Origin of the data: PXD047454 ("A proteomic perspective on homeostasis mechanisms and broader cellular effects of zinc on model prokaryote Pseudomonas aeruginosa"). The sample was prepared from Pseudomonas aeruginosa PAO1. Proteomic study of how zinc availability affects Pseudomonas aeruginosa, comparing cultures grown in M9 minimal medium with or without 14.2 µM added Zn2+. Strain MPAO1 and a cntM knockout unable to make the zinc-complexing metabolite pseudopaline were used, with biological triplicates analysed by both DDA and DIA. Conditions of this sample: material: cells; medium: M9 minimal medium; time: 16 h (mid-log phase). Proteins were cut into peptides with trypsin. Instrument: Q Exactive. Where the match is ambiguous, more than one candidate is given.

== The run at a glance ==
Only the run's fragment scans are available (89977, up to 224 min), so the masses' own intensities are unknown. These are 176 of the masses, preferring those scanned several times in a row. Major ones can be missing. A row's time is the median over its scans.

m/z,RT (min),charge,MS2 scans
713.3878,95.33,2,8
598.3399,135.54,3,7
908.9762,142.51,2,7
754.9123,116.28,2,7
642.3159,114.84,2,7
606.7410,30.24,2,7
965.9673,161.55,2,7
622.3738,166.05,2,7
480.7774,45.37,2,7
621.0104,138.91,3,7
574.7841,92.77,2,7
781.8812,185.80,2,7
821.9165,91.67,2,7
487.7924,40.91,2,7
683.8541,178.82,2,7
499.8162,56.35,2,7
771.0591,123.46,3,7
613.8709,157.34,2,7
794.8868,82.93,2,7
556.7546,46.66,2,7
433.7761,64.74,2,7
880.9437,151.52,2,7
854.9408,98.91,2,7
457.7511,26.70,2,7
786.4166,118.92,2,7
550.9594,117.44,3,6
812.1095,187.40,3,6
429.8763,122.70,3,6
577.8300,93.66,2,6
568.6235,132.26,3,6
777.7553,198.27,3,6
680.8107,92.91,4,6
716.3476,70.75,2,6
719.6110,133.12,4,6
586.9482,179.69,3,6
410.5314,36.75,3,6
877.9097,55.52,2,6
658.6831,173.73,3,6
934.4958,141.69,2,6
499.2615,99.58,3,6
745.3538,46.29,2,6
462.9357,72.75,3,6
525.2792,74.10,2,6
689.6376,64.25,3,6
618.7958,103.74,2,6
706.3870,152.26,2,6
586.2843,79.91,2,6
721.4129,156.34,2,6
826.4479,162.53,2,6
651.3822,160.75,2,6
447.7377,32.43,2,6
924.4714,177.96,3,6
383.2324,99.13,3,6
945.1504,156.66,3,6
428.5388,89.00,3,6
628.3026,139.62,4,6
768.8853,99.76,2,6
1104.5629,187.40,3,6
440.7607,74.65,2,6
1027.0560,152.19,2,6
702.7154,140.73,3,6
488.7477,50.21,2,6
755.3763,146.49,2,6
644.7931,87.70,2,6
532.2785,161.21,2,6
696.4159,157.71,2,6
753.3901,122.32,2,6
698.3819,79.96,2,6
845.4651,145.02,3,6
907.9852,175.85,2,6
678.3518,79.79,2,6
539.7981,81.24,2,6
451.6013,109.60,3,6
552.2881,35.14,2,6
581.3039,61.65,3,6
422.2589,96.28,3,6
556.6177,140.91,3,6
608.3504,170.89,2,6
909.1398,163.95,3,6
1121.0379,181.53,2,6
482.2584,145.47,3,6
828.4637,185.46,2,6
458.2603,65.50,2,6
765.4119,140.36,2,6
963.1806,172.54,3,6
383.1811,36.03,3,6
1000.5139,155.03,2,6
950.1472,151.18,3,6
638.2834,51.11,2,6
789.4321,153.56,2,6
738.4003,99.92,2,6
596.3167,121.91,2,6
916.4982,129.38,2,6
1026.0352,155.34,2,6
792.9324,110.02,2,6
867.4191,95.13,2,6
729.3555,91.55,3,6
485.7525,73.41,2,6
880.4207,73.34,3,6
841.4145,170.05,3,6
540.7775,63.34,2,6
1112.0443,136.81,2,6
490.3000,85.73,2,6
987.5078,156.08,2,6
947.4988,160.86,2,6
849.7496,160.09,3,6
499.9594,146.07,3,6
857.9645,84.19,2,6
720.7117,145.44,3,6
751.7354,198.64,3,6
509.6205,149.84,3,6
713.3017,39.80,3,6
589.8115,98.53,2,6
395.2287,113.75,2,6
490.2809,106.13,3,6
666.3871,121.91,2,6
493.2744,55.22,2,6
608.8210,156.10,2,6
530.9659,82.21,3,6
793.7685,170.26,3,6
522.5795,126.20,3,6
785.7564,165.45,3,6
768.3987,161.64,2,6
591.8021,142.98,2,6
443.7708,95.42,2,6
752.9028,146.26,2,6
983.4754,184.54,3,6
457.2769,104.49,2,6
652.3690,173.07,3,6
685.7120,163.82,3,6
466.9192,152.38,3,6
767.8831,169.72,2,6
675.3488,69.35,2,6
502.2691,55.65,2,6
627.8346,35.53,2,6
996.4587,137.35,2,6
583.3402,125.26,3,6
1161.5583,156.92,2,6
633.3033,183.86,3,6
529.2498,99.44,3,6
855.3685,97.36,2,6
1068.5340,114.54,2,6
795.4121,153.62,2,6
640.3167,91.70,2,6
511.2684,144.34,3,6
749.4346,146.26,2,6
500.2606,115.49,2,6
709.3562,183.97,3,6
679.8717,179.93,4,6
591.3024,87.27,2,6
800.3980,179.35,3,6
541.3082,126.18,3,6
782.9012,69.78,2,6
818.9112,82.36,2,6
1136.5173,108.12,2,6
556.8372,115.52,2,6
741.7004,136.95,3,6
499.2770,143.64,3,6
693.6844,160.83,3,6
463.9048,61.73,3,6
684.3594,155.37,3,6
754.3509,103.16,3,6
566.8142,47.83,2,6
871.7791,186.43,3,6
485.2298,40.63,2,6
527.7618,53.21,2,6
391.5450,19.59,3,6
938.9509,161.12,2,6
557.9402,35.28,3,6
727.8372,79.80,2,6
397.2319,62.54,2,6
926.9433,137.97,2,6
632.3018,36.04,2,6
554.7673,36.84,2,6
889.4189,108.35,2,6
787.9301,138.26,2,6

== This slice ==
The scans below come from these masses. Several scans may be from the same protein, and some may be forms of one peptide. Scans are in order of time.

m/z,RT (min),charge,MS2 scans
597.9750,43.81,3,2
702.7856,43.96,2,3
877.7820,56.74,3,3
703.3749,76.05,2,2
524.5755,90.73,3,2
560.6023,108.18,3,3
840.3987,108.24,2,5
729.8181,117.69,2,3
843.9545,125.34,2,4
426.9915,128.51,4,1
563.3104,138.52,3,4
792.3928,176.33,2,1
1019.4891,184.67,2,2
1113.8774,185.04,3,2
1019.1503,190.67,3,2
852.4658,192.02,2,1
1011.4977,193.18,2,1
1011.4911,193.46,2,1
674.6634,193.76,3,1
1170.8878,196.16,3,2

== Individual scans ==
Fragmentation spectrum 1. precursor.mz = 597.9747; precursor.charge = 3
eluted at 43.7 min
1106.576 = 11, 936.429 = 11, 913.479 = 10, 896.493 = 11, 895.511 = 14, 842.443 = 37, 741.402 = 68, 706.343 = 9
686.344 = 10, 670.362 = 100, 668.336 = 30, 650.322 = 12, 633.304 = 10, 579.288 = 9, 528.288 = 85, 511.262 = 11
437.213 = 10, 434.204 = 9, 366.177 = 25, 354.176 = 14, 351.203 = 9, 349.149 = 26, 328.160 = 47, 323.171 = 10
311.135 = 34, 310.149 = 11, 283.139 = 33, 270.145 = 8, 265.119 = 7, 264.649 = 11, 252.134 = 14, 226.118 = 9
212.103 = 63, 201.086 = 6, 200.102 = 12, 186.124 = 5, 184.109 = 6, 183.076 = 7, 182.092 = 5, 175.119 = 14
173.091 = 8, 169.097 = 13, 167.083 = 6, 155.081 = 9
Peaks accounted for: int. AT-H2O = 155.081 | int. PA = 169.097 | int. AT = 173.091 | y_1 = 175.119 | b_2-H2O = 182.092 | b_2-NH3 = 183.076 | int. PN-CO = 184.109 | b_2 = 200.102 | int. PN = 212.103 | int. QP = 226.118 | int. PAT-H2O = 252.134 | y_5^2 = 264.649 | int. PAT = 270.145 | int. APN = 283.139 | b_3-H2O = 310.149 | b_3-NH3 = 311.135 | b_3 = 328.160 | int. APNA = 354.176 | y_5-NH3 = 511.262 | y_5 = 528.288 | b_6-H2O = 579.288 | b_7-H2O = 650.322 | b_7 = 668.336 | y_7 = 670.362 | y_8 = 741.402 | y_9 = 842.443 | y_10 = 913.479 | y_12-H2O = 1106.576
Possible identities:
- QAQPATAPNATAAAPNAAR 0.99
From: Tim44-like domain-containing protein (PA5528, Q9HT45)

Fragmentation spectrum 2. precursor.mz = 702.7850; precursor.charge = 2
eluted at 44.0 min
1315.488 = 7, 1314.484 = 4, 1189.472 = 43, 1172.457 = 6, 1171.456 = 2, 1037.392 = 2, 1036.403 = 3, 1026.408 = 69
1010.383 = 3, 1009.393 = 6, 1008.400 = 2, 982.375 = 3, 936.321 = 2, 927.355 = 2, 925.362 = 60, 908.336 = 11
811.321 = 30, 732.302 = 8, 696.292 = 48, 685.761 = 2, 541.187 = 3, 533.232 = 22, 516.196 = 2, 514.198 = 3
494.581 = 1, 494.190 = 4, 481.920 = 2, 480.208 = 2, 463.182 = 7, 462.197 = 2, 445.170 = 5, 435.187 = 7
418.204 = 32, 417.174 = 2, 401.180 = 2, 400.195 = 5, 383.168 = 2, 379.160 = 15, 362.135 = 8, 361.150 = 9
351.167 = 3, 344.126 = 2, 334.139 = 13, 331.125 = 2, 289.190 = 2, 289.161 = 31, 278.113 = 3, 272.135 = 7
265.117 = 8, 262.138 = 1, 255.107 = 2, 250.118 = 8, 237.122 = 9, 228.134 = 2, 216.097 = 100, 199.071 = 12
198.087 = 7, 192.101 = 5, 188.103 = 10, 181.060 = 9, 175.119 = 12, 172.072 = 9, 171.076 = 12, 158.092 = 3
Peaks accounted for: y_1-NH3 = 158.092 | y_1 = 175.119 | a_2 = 188.103 | b_2-H2O = 198.087 | b_2-NH3 = 199.071 | b_2 = 216.097 | int. YT-CO = 237.122 | int. NY-CO = 250.118 | int. YT = 265.117 | y_2-NH3 = 272.135 | int. NY = 278.113 | y_2 = 289.161 | int. TND = 331.125 | a_3 = 351.167 | b_3-H2O = 361.150 | b_3-NH3 = 362.135 | b_3 = 379.160 | y_3-H2O = 400.195 | y_3-NH3 = 401.180 | y_3 = 418.204 | b_4-H2O = 462.197 | y_7^2 = 463.182 | b_4 = 480.208 | int. YTND = 494.190 | y_4 = 533.232 | y_5 = 696.292 | y_6 = 811.321 | y_7-NH3 = 908.336 | y_7 = 925.362 | y_8-H2O = 1008.400 | y_8 = 1026.408 | y_9-H2O = 1171.456 | y_9-NH3 = 1172.457 | y_9 = 1189.472
Possible identities:
- TNYTNDYDENR 0.99
From: Probable porin (PA3038, Q9HZH0)

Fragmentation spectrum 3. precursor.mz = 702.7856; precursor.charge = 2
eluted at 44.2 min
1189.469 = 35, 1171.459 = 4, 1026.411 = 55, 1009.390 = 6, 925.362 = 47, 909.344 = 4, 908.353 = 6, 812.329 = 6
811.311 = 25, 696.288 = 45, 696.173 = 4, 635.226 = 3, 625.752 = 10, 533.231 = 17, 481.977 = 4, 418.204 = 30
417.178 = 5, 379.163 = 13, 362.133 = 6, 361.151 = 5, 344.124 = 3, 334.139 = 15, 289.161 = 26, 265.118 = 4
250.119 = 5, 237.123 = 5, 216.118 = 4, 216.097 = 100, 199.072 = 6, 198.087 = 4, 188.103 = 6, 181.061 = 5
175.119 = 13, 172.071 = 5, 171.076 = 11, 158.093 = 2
Same precursor as scan 2 and at about the same time. The peaks in common include scan 2's y_1, y_2, y_3, y_4, y_5, y_7, y_8 and y_9.
Peaks accounted for: y_1-NH3 = 158.093 | y_1 = 175.119 | a_2 = 188.103 | b_2-H2O = 198.087 | b_2-NH3 = 199.072 | b_2 = 216.097 | int. YT-CO = 237.123 | int. YT = 265.118 | y_2 = 289.161 | b_3-H2O = 361.151 | b_3-NH3 = 362.133 | b_3 = 379.163 | y_3 = 418.204 | y_4 = 533.231 | y_5 = 696.288 | y_7 = 925.362 | y_8-NH3 = 1009.390 | y_8 = 1026.411 | y_9-H2O = 1171.459 | y_9 = 1189.469
Possible identities:
- TNYTNDYDENR 0.99
From: Probable porin (PA3038, Q9HZH0)

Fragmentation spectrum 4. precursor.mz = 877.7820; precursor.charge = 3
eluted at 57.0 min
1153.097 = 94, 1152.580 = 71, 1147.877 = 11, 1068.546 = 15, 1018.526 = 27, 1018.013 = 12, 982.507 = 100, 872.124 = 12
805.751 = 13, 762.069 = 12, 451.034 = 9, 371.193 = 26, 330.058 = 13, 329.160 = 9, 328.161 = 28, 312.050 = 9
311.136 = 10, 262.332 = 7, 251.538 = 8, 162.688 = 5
Peaks accounted for: b_3-NH3 = 311.136 | b_3 = 328.161 | y_22^2 = 982.507 | y_23^2 = 1018.013 | y_24^2 = 1068.546 | y_26^2 = 1152.580
Possible identities:
- QAQPATAPNATAAAPNAARPAAAASGASR 0.60
From: Tim44-like domain-containing protein (PA5528, Q9HT45), if the peptide is right

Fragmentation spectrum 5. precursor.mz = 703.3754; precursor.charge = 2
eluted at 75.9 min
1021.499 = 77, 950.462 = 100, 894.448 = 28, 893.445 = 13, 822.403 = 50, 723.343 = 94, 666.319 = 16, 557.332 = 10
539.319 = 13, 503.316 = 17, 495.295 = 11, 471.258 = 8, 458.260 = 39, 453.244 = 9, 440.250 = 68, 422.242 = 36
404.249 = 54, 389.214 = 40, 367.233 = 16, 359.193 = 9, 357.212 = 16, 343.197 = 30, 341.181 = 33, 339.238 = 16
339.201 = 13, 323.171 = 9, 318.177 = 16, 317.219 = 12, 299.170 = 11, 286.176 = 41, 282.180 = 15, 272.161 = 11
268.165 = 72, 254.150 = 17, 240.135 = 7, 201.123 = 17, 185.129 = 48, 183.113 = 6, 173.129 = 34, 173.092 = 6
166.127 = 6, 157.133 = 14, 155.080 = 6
Peaks accounted for: int. AT-H2O = 155.080 | a_2 = 157.133 | int. AT = 173.092 | int. TV-CO = 173.129 | int. TV-H2O = 183.113 | b_2 = 185.129 | int. TV = 201.123 | int. ATV-H2O = 254.150 | b_3-H2O = 268.165 | int. ATV = 272.161 | b_3 = 286.176 | int. VAGA = 299.170 | y_3 = 318.177 | int. ATVA = 343.197 | b_4-H2O = 367.233 | y_4 = 389.214 | b_6-H2O = 495.295 | y_7 = 666.319 | y_8 = 723.343 | y_9 = 822.403 | y_10 = 893.445 | y_11 = 950.462 | y_12 = 1021.499
Possible identities:
- IATVAGAVGGGYAGNK 0.99
From: Glycine zipper 2TM domain-containing protein (PA3819, Q9HXI3)

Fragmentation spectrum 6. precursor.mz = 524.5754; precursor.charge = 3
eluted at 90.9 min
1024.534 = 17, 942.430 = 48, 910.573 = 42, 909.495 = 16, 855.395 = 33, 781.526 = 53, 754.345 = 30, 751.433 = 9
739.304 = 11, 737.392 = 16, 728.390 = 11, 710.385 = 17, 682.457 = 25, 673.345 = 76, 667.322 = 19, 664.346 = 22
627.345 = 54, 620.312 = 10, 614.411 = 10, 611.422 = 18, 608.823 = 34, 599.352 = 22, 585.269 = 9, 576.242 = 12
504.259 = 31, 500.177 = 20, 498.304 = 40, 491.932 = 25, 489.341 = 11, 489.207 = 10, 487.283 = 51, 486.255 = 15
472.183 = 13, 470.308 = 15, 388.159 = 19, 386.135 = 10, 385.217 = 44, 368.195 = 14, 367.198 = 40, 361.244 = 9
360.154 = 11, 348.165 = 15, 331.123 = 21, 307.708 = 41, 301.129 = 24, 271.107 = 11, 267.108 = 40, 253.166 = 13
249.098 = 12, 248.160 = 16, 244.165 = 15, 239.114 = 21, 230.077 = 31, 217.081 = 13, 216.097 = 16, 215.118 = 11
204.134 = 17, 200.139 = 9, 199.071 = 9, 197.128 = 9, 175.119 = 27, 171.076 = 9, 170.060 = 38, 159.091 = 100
Peaks accounted for: Imm-W = 159.091 | y_2 = 204.134 | int. TDN = 331.123 | y_3 = 367.198 | int. SYH = 388.159 | int. TSYH = 489.207 | b_4-NH3 = 500.177 | y_4 = 504.259 | y_5 = 667.322 | y_6 = 754.345 | y_7 = 855.395 | y_8 = 942.430
Possible identities:
- WTDNLSTSYHYGK 0.99
From: Probable porin (PA3038, Q9HZH0)
Probable second peptide in the scan: LRDLETQSQDGTFDKLTK, charge 4, m/z 524.52; its peaks: y_2 = 248.160 | y_3 = 361.244 | b_3 = 385.217 | y_4 = 489.341 | b_4 = 498.304 | b_5 = 627.345 | b_6 = 728.390 | y_6 = 751.433 | y_9 = 1024.534

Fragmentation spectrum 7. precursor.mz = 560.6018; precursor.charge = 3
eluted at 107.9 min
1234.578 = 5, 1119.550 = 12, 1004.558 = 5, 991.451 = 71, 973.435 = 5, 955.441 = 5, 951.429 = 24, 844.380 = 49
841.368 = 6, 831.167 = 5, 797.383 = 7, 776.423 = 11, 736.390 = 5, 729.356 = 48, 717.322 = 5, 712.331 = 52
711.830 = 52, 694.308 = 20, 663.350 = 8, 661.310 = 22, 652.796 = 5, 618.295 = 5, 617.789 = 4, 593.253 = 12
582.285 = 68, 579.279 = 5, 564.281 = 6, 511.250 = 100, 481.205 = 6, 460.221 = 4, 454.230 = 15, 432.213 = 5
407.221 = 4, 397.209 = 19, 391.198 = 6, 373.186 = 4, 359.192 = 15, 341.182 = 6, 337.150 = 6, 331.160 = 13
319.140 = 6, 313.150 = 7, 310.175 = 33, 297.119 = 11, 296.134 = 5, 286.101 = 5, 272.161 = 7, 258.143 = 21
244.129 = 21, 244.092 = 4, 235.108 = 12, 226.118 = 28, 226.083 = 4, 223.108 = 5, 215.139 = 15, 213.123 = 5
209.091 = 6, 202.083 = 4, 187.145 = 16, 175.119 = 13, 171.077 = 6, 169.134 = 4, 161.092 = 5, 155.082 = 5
Peaks accounted for: int. LT-CO = 187.145 | int. GGS = 202.083 | int. LT = 215.139 | int. DK = 244.129 | b_3 = 258.143 | int. GLT = 272.161 | y_2 = 310.175 | int. SDK-H2O = 313.150 | int. SDK = 331.160 | b_4-H2O = 341.182 | b_4 = 359.192 | int. DKF = 391.198 | y_3 = 397.209 | y_4 = 454.230 | int. FDFA = 481.205 | y_5 = 511.250 | y_6-H2O = 564.281 | y_6 = 582.285 | y_11^2 = 617.789 | y_11^2 iso1 = 618.295 | y_12-NH3^2 = 652.796 | y_12^2 = 661.310 | y_13^2 = 711.830 | y_7-NH3 = 712.331 | y_7 = 729.356 | y_8 = 844.380 | b_9 = 951.429 | y_9-H2O = 973.435 | y_9 = 991.451 | y_10 = 1119.550 | y_11 = 1234.578
Possible identities:
- SGLTSDKFDFAGGSYK 0.99
From: Probable porin (PA3038, Q9HZH0)

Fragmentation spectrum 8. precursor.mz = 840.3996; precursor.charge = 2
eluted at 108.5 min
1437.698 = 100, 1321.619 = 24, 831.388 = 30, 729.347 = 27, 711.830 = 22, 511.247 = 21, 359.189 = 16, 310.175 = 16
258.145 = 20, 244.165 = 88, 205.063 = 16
Same neutral mass as scan 7, in a different charge state. Shared peaks include that scan's b_3, b_4, y_2, y_5, y_7 and y_13^2.
Peaks accounted for: b_3 = 258.145 | y_2 = 310.175 | b_4 = 359.189 | y_5 = 511.247 | y_13^2 = 711.830 | y_7 = 729.347 | p-H2O^2 = 831.388 | y_12 = 1321.619
Possible identities:
- SGLTSDKFDFAGGSYK 0.90
From: Probable porin (PA3038, Q9HZH0)

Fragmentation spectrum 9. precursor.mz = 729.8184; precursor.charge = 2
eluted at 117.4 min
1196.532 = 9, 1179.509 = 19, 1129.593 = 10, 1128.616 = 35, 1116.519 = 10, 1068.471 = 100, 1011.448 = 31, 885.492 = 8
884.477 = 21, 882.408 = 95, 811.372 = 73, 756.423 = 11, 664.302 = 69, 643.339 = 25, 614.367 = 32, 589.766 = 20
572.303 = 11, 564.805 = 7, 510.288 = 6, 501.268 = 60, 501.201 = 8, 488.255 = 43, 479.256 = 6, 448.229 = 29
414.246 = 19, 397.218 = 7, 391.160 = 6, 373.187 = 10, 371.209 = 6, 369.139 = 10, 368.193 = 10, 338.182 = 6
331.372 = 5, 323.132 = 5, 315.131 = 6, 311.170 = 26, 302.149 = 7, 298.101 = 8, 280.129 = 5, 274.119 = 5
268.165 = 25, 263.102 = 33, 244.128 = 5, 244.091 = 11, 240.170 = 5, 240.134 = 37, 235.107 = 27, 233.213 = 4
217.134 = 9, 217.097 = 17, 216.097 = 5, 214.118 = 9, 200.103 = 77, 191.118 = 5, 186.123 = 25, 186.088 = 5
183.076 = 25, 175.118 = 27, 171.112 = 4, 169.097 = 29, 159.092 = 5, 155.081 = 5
Peaks accounted for: Imm-W = 159.092 | y_1 = 175.118 | int. QG = 186.088 | int. DQ-CO = 216.097 | a_2 = 235.107 | int. DQ = 244.091 | b_2 = 263.102 | int. SW = 274.119 | int. QGE = 315.131 | b_3 = 391.160 | y_3 = 448.229 | y_10-H2O^2 = 589.766 | y_5 = 664.302 | y_6 = 811.372 | y_7 = 882.408 | y_8 = 1011.448 | y_9 = 1068.471 | y_10-NH3 = 1179.509 | y_10 = 1196.532
Possible identities:
- FDQGEAFSESWR 0.99
From: Tim44-like domain-containing protein (PA5528, Q9HT45)

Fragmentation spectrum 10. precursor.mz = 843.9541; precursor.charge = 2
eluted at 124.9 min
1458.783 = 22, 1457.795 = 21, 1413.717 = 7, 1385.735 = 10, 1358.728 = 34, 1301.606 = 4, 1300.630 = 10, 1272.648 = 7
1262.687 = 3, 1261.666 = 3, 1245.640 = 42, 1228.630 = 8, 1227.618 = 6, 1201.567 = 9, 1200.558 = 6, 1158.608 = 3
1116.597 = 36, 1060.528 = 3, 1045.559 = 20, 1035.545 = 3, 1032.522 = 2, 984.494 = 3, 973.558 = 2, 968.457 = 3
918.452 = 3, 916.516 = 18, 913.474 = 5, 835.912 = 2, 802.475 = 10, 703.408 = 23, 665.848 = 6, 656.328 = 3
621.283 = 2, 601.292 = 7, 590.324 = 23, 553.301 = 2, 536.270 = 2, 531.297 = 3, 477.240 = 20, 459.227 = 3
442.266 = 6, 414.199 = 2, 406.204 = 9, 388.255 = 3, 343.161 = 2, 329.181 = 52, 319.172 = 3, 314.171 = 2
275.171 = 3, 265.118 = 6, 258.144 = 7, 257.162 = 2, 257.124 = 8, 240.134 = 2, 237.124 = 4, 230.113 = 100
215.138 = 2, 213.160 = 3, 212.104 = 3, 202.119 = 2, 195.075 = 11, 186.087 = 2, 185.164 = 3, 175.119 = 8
Peaks accounted for: -
Possible identities: unidentified

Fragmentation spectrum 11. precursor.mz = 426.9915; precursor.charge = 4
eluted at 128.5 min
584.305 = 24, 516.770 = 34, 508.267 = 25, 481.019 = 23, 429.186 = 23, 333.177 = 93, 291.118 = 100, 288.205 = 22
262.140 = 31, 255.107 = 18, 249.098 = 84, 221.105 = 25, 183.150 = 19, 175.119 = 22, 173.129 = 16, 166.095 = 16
Peaks accounted for: b_2-NH3 = 249.098 | y_2 = 262.140 | y_3 = 333.177 | b_3 = 429.186 | b_9-NH3^2 = 516.770
Possible identities:
- QHYLGLVHTLPIADK 0.60
From: Probable porin (PA3038, Q9HZH0), if the peptide is right

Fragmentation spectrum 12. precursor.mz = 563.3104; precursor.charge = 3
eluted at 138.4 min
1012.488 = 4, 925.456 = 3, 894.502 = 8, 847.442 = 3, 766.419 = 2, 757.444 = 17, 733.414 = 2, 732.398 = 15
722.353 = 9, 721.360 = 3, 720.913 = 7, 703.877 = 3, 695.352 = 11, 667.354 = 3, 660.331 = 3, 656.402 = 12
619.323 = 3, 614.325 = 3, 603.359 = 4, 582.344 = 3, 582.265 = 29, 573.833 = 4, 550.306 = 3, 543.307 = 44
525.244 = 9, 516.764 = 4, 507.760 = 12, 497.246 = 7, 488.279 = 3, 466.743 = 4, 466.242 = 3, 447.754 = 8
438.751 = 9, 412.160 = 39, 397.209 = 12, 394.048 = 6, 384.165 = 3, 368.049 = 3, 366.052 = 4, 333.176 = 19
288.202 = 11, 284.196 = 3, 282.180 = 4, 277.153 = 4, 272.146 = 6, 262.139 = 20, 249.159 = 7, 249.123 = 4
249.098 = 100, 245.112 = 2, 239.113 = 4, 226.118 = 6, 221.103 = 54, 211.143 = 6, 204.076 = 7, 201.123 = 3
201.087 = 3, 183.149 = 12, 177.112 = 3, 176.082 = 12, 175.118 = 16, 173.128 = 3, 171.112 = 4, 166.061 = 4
Peaks accounted for: int. LG = 171.112 | int. LP-CO = 183.149 | int. LP = 211.143 | a_2 = 221.103 | int. HT = 239.113 | y_2-NH3 = 245.112 | b_2 = 249.098 | int. YL-CO = 249.159 | y_2 = 262.139 | int. YL = 277.153 | int. PIA = 282.180 | int. LGL = 284.196 | y_3 = 333.176 | a_3 = 384.165 | int. PIAD = 397.209 | b_3 = 412.160 | y_8-H2O^2 = 438.751 | y_8^2 = 447.754 | b_8^2 = 466.242 | b_8^2 iso1 = 466.743 | y_9-H2O^2 = 488.279 | a_4 = 497.246 | b_9-H2O^2 = 507.760 | b_9^2 = 516.764 | b_4 = 525.244 | y_5 = 543.307 | y_11-NH3^2 = 573.833 | b_5 = 582.265 | y_11^2 = 582.344 | y_6 = 656.402 | a_6 = 667.354 | b_6 = 695.352 | y_7 = 757.444 | y_8 = 894.502
Possible identities:
- (pyro)-QHYLGLVHTLPIADK 0.99
From: Probable porin (PA3038, Q9HZH0)

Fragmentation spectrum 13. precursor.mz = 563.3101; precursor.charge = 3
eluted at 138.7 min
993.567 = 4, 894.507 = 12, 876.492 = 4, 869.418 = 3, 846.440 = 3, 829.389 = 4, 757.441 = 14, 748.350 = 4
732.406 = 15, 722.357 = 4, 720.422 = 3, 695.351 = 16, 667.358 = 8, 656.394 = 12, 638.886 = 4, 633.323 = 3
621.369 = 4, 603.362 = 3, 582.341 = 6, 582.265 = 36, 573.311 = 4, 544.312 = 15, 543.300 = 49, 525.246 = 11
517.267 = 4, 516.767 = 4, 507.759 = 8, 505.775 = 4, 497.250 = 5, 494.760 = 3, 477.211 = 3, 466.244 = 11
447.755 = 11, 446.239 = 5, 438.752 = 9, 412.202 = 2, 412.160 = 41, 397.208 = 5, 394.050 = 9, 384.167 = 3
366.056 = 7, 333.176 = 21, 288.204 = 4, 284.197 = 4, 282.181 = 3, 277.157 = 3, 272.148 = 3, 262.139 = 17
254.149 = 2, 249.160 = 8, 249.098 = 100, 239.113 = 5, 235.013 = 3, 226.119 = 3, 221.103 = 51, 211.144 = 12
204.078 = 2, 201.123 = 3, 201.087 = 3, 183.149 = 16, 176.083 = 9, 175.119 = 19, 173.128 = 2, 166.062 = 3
Same precursor as scan 12 and at about the same time. The peaks in common include scan 12's b_9^2, y_2, y_3, y_6, y_7, y_8, y_8^2 and y_11^2.
Peaks accounted for: int. LP-CO = 183.149 | int. LP = 211.144 | a_2 = 221.103 | int. HT = 239.113 | b_2 = 249.098 | y_2 = 262.139 | int. PIA = 282.181 | int. LGL = 284.197 | y_3 = 333.176 | a_3 = 384.167 | int. PIAD = 397.208 | b_3 = 412.160 | y_8-H2O^2 = 438.752 | y_8^2 = 447.755 | b_8^2 = 466.244 | a_4 = 497.250 | b_9-H2O^2 = 507.759 | b_9^2 = 516.767 | b_9^2 iso1 = 517.267 | b_4 = 525.246 | b_10^2 = 573.311 | b_5 = 582.265 | y_11^2 = 582.341 | y_12^2 = 638.886 | y_6 = 656.394 | a_6 = 667.358 | b_6 = 695.351 | y_13^2 = 720.422 | y_7 = 757.441 | y_8-H2O = 876.492 | y_8 = 894.507 | y_9 = 993.567
Possible identities:
- (pyro)-QHYLGLVHTLPIADK 0.99
From: Probable porin (PA3038, Q9HZH0)

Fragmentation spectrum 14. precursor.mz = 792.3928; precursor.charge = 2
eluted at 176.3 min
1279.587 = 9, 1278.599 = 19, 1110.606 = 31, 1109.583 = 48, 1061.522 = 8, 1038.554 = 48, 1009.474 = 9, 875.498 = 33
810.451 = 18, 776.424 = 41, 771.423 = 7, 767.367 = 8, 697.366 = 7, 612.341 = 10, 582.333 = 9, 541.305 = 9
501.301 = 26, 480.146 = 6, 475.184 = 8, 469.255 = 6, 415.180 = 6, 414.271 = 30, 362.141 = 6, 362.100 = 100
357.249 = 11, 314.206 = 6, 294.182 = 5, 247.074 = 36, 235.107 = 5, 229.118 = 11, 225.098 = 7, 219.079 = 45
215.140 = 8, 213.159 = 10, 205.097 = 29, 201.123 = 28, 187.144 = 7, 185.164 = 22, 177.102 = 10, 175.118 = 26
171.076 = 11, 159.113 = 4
Peaks accounted for: int. DI-CO = 201.123 | a_2 = 219.079 | int. DI = 229.118 | int. AY = 235.107 | b_2 = 247.074 | y_3 = 357.249 | b_3 = 362.100 | y_4 = 414.271 | b_4 = 475.184 | y_5 = 501.301 | y_6-NH3 = 612.341 | y_7 = 776.424 | y_8 = 875.498 | y_9 = 1038.554 | y_10 = 1109.583
Possible identities:
- DMDIAYVFQSGPLK 0.99
From: Probable porin (PA3038, Q9HZH0)

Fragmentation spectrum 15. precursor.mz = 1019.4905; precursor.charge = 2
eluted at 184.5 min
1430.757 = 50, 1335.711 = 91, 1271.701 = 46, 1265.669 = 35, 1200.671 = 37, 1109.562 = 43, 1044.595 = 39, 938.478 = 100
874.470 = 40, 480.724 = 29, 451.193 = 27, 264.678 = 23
Peaks accounted for: y_8 = 938.478 | y_12-CH4SO = 1200.671 | y_13 = 1335.711
Possible identities:
- YDYNFAGVGIPGLTFM(ox)TR 0.60
From: Probable porin (PA3038, Q9HZH0), if the peptide is right

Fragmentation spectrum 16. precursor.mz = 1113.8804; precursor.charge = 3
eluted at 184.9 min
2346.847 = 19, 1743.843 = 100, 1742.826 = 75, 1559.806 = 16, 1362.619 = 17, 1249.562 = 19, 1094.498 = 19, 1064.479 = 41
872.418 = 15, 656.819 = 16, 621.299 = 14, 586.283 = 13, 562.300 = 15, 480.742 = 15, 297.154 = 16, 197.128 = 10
Peaks accounted for: int. PAQ = 297.154 | y_8 = 1064.479 | y_10 = 1249.562 | y_11 = 1362.619 | y_15 = 1742.826 | y_15 iso1 = 1743.843
Possible identities:
- EMPAQAPIFGGAAAAAAAPSPVINAPSWFNEER isolated at M+1 0.60
From: Tim44-like domain-containing protein (PA5528, Q9HT45), if the peptide is right

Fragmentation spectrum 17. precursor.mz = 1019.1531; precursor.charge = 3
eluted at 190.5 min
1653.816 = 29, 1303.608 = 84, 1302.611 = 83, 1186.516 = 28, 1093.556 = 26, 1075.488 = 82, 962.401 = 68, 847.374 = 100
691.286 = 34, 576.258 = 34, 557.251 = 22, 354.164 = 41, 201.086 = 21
Peaks accounted for: b_2 = 201.086 | b_6 = 557.251 | y_5 = 576.258 | y_6 = 691.286 | y_8 = 847.374 | y_9 = 962.401 | y_10 = 1075.488 | y_11-NH3 = 1186.516 | y_12 = 1302.611 | y_12 iso1 = 1303.608
Possible identities:
- AEIGDAYQSTYIDNLVVQLDGVDDQADK 0.90
From: Tim44-like domain-containing protein (PA5528, Q9HT45)

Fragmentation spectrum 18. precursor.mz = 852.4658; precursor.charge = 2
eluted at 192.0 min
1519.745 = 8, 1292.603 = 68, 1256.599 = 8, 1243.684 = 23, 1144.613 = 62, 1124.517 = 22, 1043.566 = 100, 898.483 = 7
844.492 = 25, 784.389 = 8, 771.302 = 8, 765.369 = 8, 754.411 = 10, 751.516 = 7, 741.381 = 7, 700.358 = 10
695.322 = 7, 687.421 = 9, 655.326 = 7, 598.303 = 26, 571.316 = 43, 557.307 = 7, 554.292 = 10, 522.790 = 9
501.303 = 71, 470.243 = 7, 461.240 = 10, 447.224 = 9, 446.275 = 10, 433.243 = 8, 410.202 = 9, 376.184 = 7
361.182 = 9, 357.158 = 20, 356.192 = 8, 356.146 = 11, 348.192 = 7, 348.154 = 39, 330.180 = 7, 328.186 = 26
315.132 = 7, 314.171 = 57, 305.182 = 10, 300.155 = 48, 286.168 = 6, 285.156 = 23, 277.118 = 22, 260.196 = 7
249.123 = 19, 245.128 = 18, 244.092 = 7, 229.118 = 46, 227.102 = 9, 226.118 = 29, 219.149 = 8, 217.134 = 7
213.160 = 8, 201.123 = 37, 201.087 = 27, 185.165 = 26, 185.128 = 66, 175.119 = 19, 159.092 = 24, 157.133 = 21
Peaks accounted for: a_2 = 157.133 | Imm-W = 159.092 | b_2 = 185.128 | y_2 = 260.196 | b_3 = 314.171 | int. FVT-H2O = 330.180 | int. AEF = 348.154 | int. FVT = 348.192 | int. PQM = 357.158 | int. EFV = 376.184 | a_4 = 433.243 | y_3 = 446.275 | int. AEFV = 447.224 | b_4 = 461.240 | int. PQML = 470.243 | y_4-NH3 = 557.307 | int. PQMLQ = 598.303 | y_5 = 687.421 | y_8 = 1043.566 | y_9 = 1144.613 | y_10 = 1243.684
Possible identities:
- IAEFVTPQMLQWLK 0.99
From: Tim44-like domain-containing protein (PA5528, Q9HT45)
Probable second peptide in the scan: NGLAALDVIPEEWGGDAPFVPVSAK, charge 3, m/z 851.44; its peaks: b_3 = 285.156 | y_3 = 305.182 | b_4 = 356.192 | y_5 = 501.303 | b_8 = 754.411 | y_8 = 844.492

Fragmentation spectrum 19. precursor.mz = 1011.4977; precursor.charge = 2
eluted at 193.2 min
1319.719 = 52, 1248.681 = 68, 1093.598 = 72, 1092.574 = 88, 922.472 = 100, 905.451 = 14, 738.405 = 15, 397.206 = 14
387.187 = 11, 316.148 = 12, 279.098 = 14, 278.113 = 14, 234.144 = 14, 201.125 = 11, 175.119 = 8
Peaks accounted for: y_1 = 175.119 | int. YN = 278.113 | b_2 = 279.098 | y_8-NH3 = 905.451 | y_8 = 922.472 | y_10 = 1092.574 | y_12 = 1248.681 | y_13 = 1319.719
Possible identities:
- YDYNFAGVGIPGLTFMTR 0.90
From: Probable porin (PA3038, Q9HZH0)

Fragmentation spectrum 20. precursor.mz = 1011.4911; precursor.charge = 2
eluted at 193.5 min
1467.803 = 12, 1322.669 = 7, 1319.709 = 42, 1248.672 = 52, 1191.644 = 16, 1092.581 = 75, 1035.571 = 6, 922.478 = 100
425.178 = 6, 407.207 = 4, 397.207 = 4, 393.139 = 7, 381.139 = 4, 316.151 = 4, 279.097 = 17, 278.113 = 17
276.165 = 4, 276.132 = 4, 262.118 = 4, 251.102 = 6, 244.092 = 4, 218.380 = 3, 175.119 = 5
The same precursor as scan 19 and at about the same time. Shared peaks include scan 19's b_2, y_1, y_8, y_10, y_12 and y_13.
Peaks accounted for: y_1 = 175.119 | a_2 = 251.102 | int. NF = 262.118 | int. FAG = 276.132 | y_2 = 276.165 | int. YN = 278.113 | b_2 = 279.097 | int. DYN = 393.139 | y_3 = 407.207 | int. YNF = 425.178 | y_8 = 922.478 | y_9 = 1035.571 | y_10 = 1092.581 | y_11 = 1191.644 | y_12 = 1248.672 | y_13 = 1319.709
Possible identities:
- YDYNFAGVGIPGLTFMTR 0.99
From: Probable porin (PA3038, Q9HZH0)

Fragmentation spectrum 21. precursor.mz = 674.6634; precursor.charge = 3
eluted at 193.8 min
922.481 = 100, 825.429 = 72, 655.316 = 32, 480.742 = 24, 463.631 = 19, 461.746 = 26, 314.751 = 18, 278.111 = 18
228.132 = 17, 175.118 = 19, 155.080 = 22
Peaks accounted for: int. PG = 155.080 | y_1 = 175.118 | int. YN = 278.111 | y_8^2 = 461.746 | y_5 = 655.316 | y_7 = 825.429 | y_8 = 922.481
Possible identities:
- YDYNFAGVGIPGLTFMTR 0.60
From: Probable porin (PA3038, Q9HZH0), if the peptide is right

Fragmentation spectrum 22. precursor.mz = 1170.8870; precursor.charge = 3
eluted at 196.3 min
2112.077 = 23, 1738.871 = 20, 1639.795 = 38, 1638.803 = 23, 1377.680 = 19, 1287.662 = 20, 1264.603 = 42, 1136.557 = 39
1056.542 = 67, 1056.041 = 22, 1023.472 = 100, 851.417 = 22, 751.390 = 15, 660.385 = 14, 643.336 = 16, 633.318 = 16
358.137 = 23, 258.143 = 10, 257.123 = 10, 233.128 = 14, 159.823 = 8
Peaks accounted for: y_2-H2O = 258.143 | int. NGAD = 358.137 | y_5 = 633.318 | y_7 = 851.417 | y_9 = 1023.472 | y_18^2 = 1056.041 | y_10 = 1136.557 | y_11 = 1264.603 | y_12 = 1377.680 | y_14 = 1638.803 | y_14 iso1 = 1639.795
Possible identities:
- MSGDTGFAYINGADPYLVNFIQIGDFANKDEK 0.90
From: Probable porin (PA3038, Q9HZH0)

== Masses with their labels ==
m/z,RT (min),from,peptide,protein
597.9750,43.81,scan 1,QAQPATAPNATAAAPNAAR,Tim44-like domain-containing protein (Q9HT45)
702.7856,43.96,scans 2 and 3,TNYTNDYDENR,Probable porin (Q9HZH0)
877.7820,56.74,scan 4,QAQPATAPNATAAAPNAARPAAAASGASR (uncertain),"Tim44-like domain-containing protein (Q9HT45), if the peptide is right"
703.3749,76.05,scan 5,IATVAGAVGGGYAGNK,Glycine zipper 2TM domain-containing protein (Q9HXI3)
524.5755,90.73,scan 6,WTDNLSTSYHYGK,Probable porin (Q9HZH0)
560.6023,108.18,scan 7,SGLTSDKFDFAGGSYK,Probable porin (Q9HZH0)
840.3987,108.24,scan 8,SGLTSDKFDFAGGSYK,Probable porin (Q9HZH0)
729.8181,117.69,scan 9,FDQGEAFSESWR,Tim44-like domain-containing protein (Q9HT45)
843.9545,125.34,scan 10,unknown,-
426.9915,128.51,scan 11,QHYLGLVHTLPIADK (uncertain),"Probable porin (Q9HZH0), if the peptide is right"
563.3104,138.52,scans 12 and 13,(pyro)-QHYLGLVHTLPIADK,Probable porin (Q9HZH0)
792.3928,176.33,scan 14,DMDIAYVFQSGPLK,Probable porin (Q9HZH0)
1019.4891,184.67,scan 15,YDYNFAGVGIPGLTFM(ox)TR (uncertain),"Probable porin (Q9HZH0), if the peptide is right"
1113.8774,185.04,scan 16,EMPAQAPIFGGAAAAAAAPSPVINAPSWFNEER isolated at M+1 (uncertain),"Tim44-like domain-containing protein (Q9HT45), if the peptide is right"
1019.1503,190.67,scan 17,AEIGDAYQSTYIDNLVVQLDGVDDQADK,Tim44-like domain-containing protein (Q9HT45)
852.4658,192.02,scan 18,IAEFVTPQMLQWLK,Tim44-like domain-containing protein (Q9HT45)
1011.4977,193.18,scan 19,YDYNFAGVGIPGLTFMTR,Probable porin (Q9HZH0)
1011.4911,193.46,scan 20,YDYNFAGVGIPGLTFMTR,Probable porin (Q9HZH0)
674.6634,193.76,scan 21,YDYNFAGVGIPGLTFMTR (uncertain),"Probable porin (Q9HZH0), if the peptide is right"
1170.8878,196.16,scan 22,MSGDTGFAYINGADPYLVNFIQIGDFANKDEK,Probable porin (Q9HZH0)

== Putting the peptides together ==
- Scans 1, 9, 17 and 18: 4 peptides of Tim44-like domain-containing protein (PA5528, Q9HT45). These scans cover residues 42-60, 194-207, 211-238 and 254-265 of its 284 residues. Scans 4 and 16 may belong here too.
- Scans 2, 3, 6, 7, 8, 12, 13, 14, 19, 20 and 22: 7 peptides of Probable porin (PA3038, Q9HZH0). These scans cover residues 205-233, 240-254, 299-330, 336-353, 375-388 and 401-411 of its 421 residues. Scans 11, 15 and 21 may belong here too.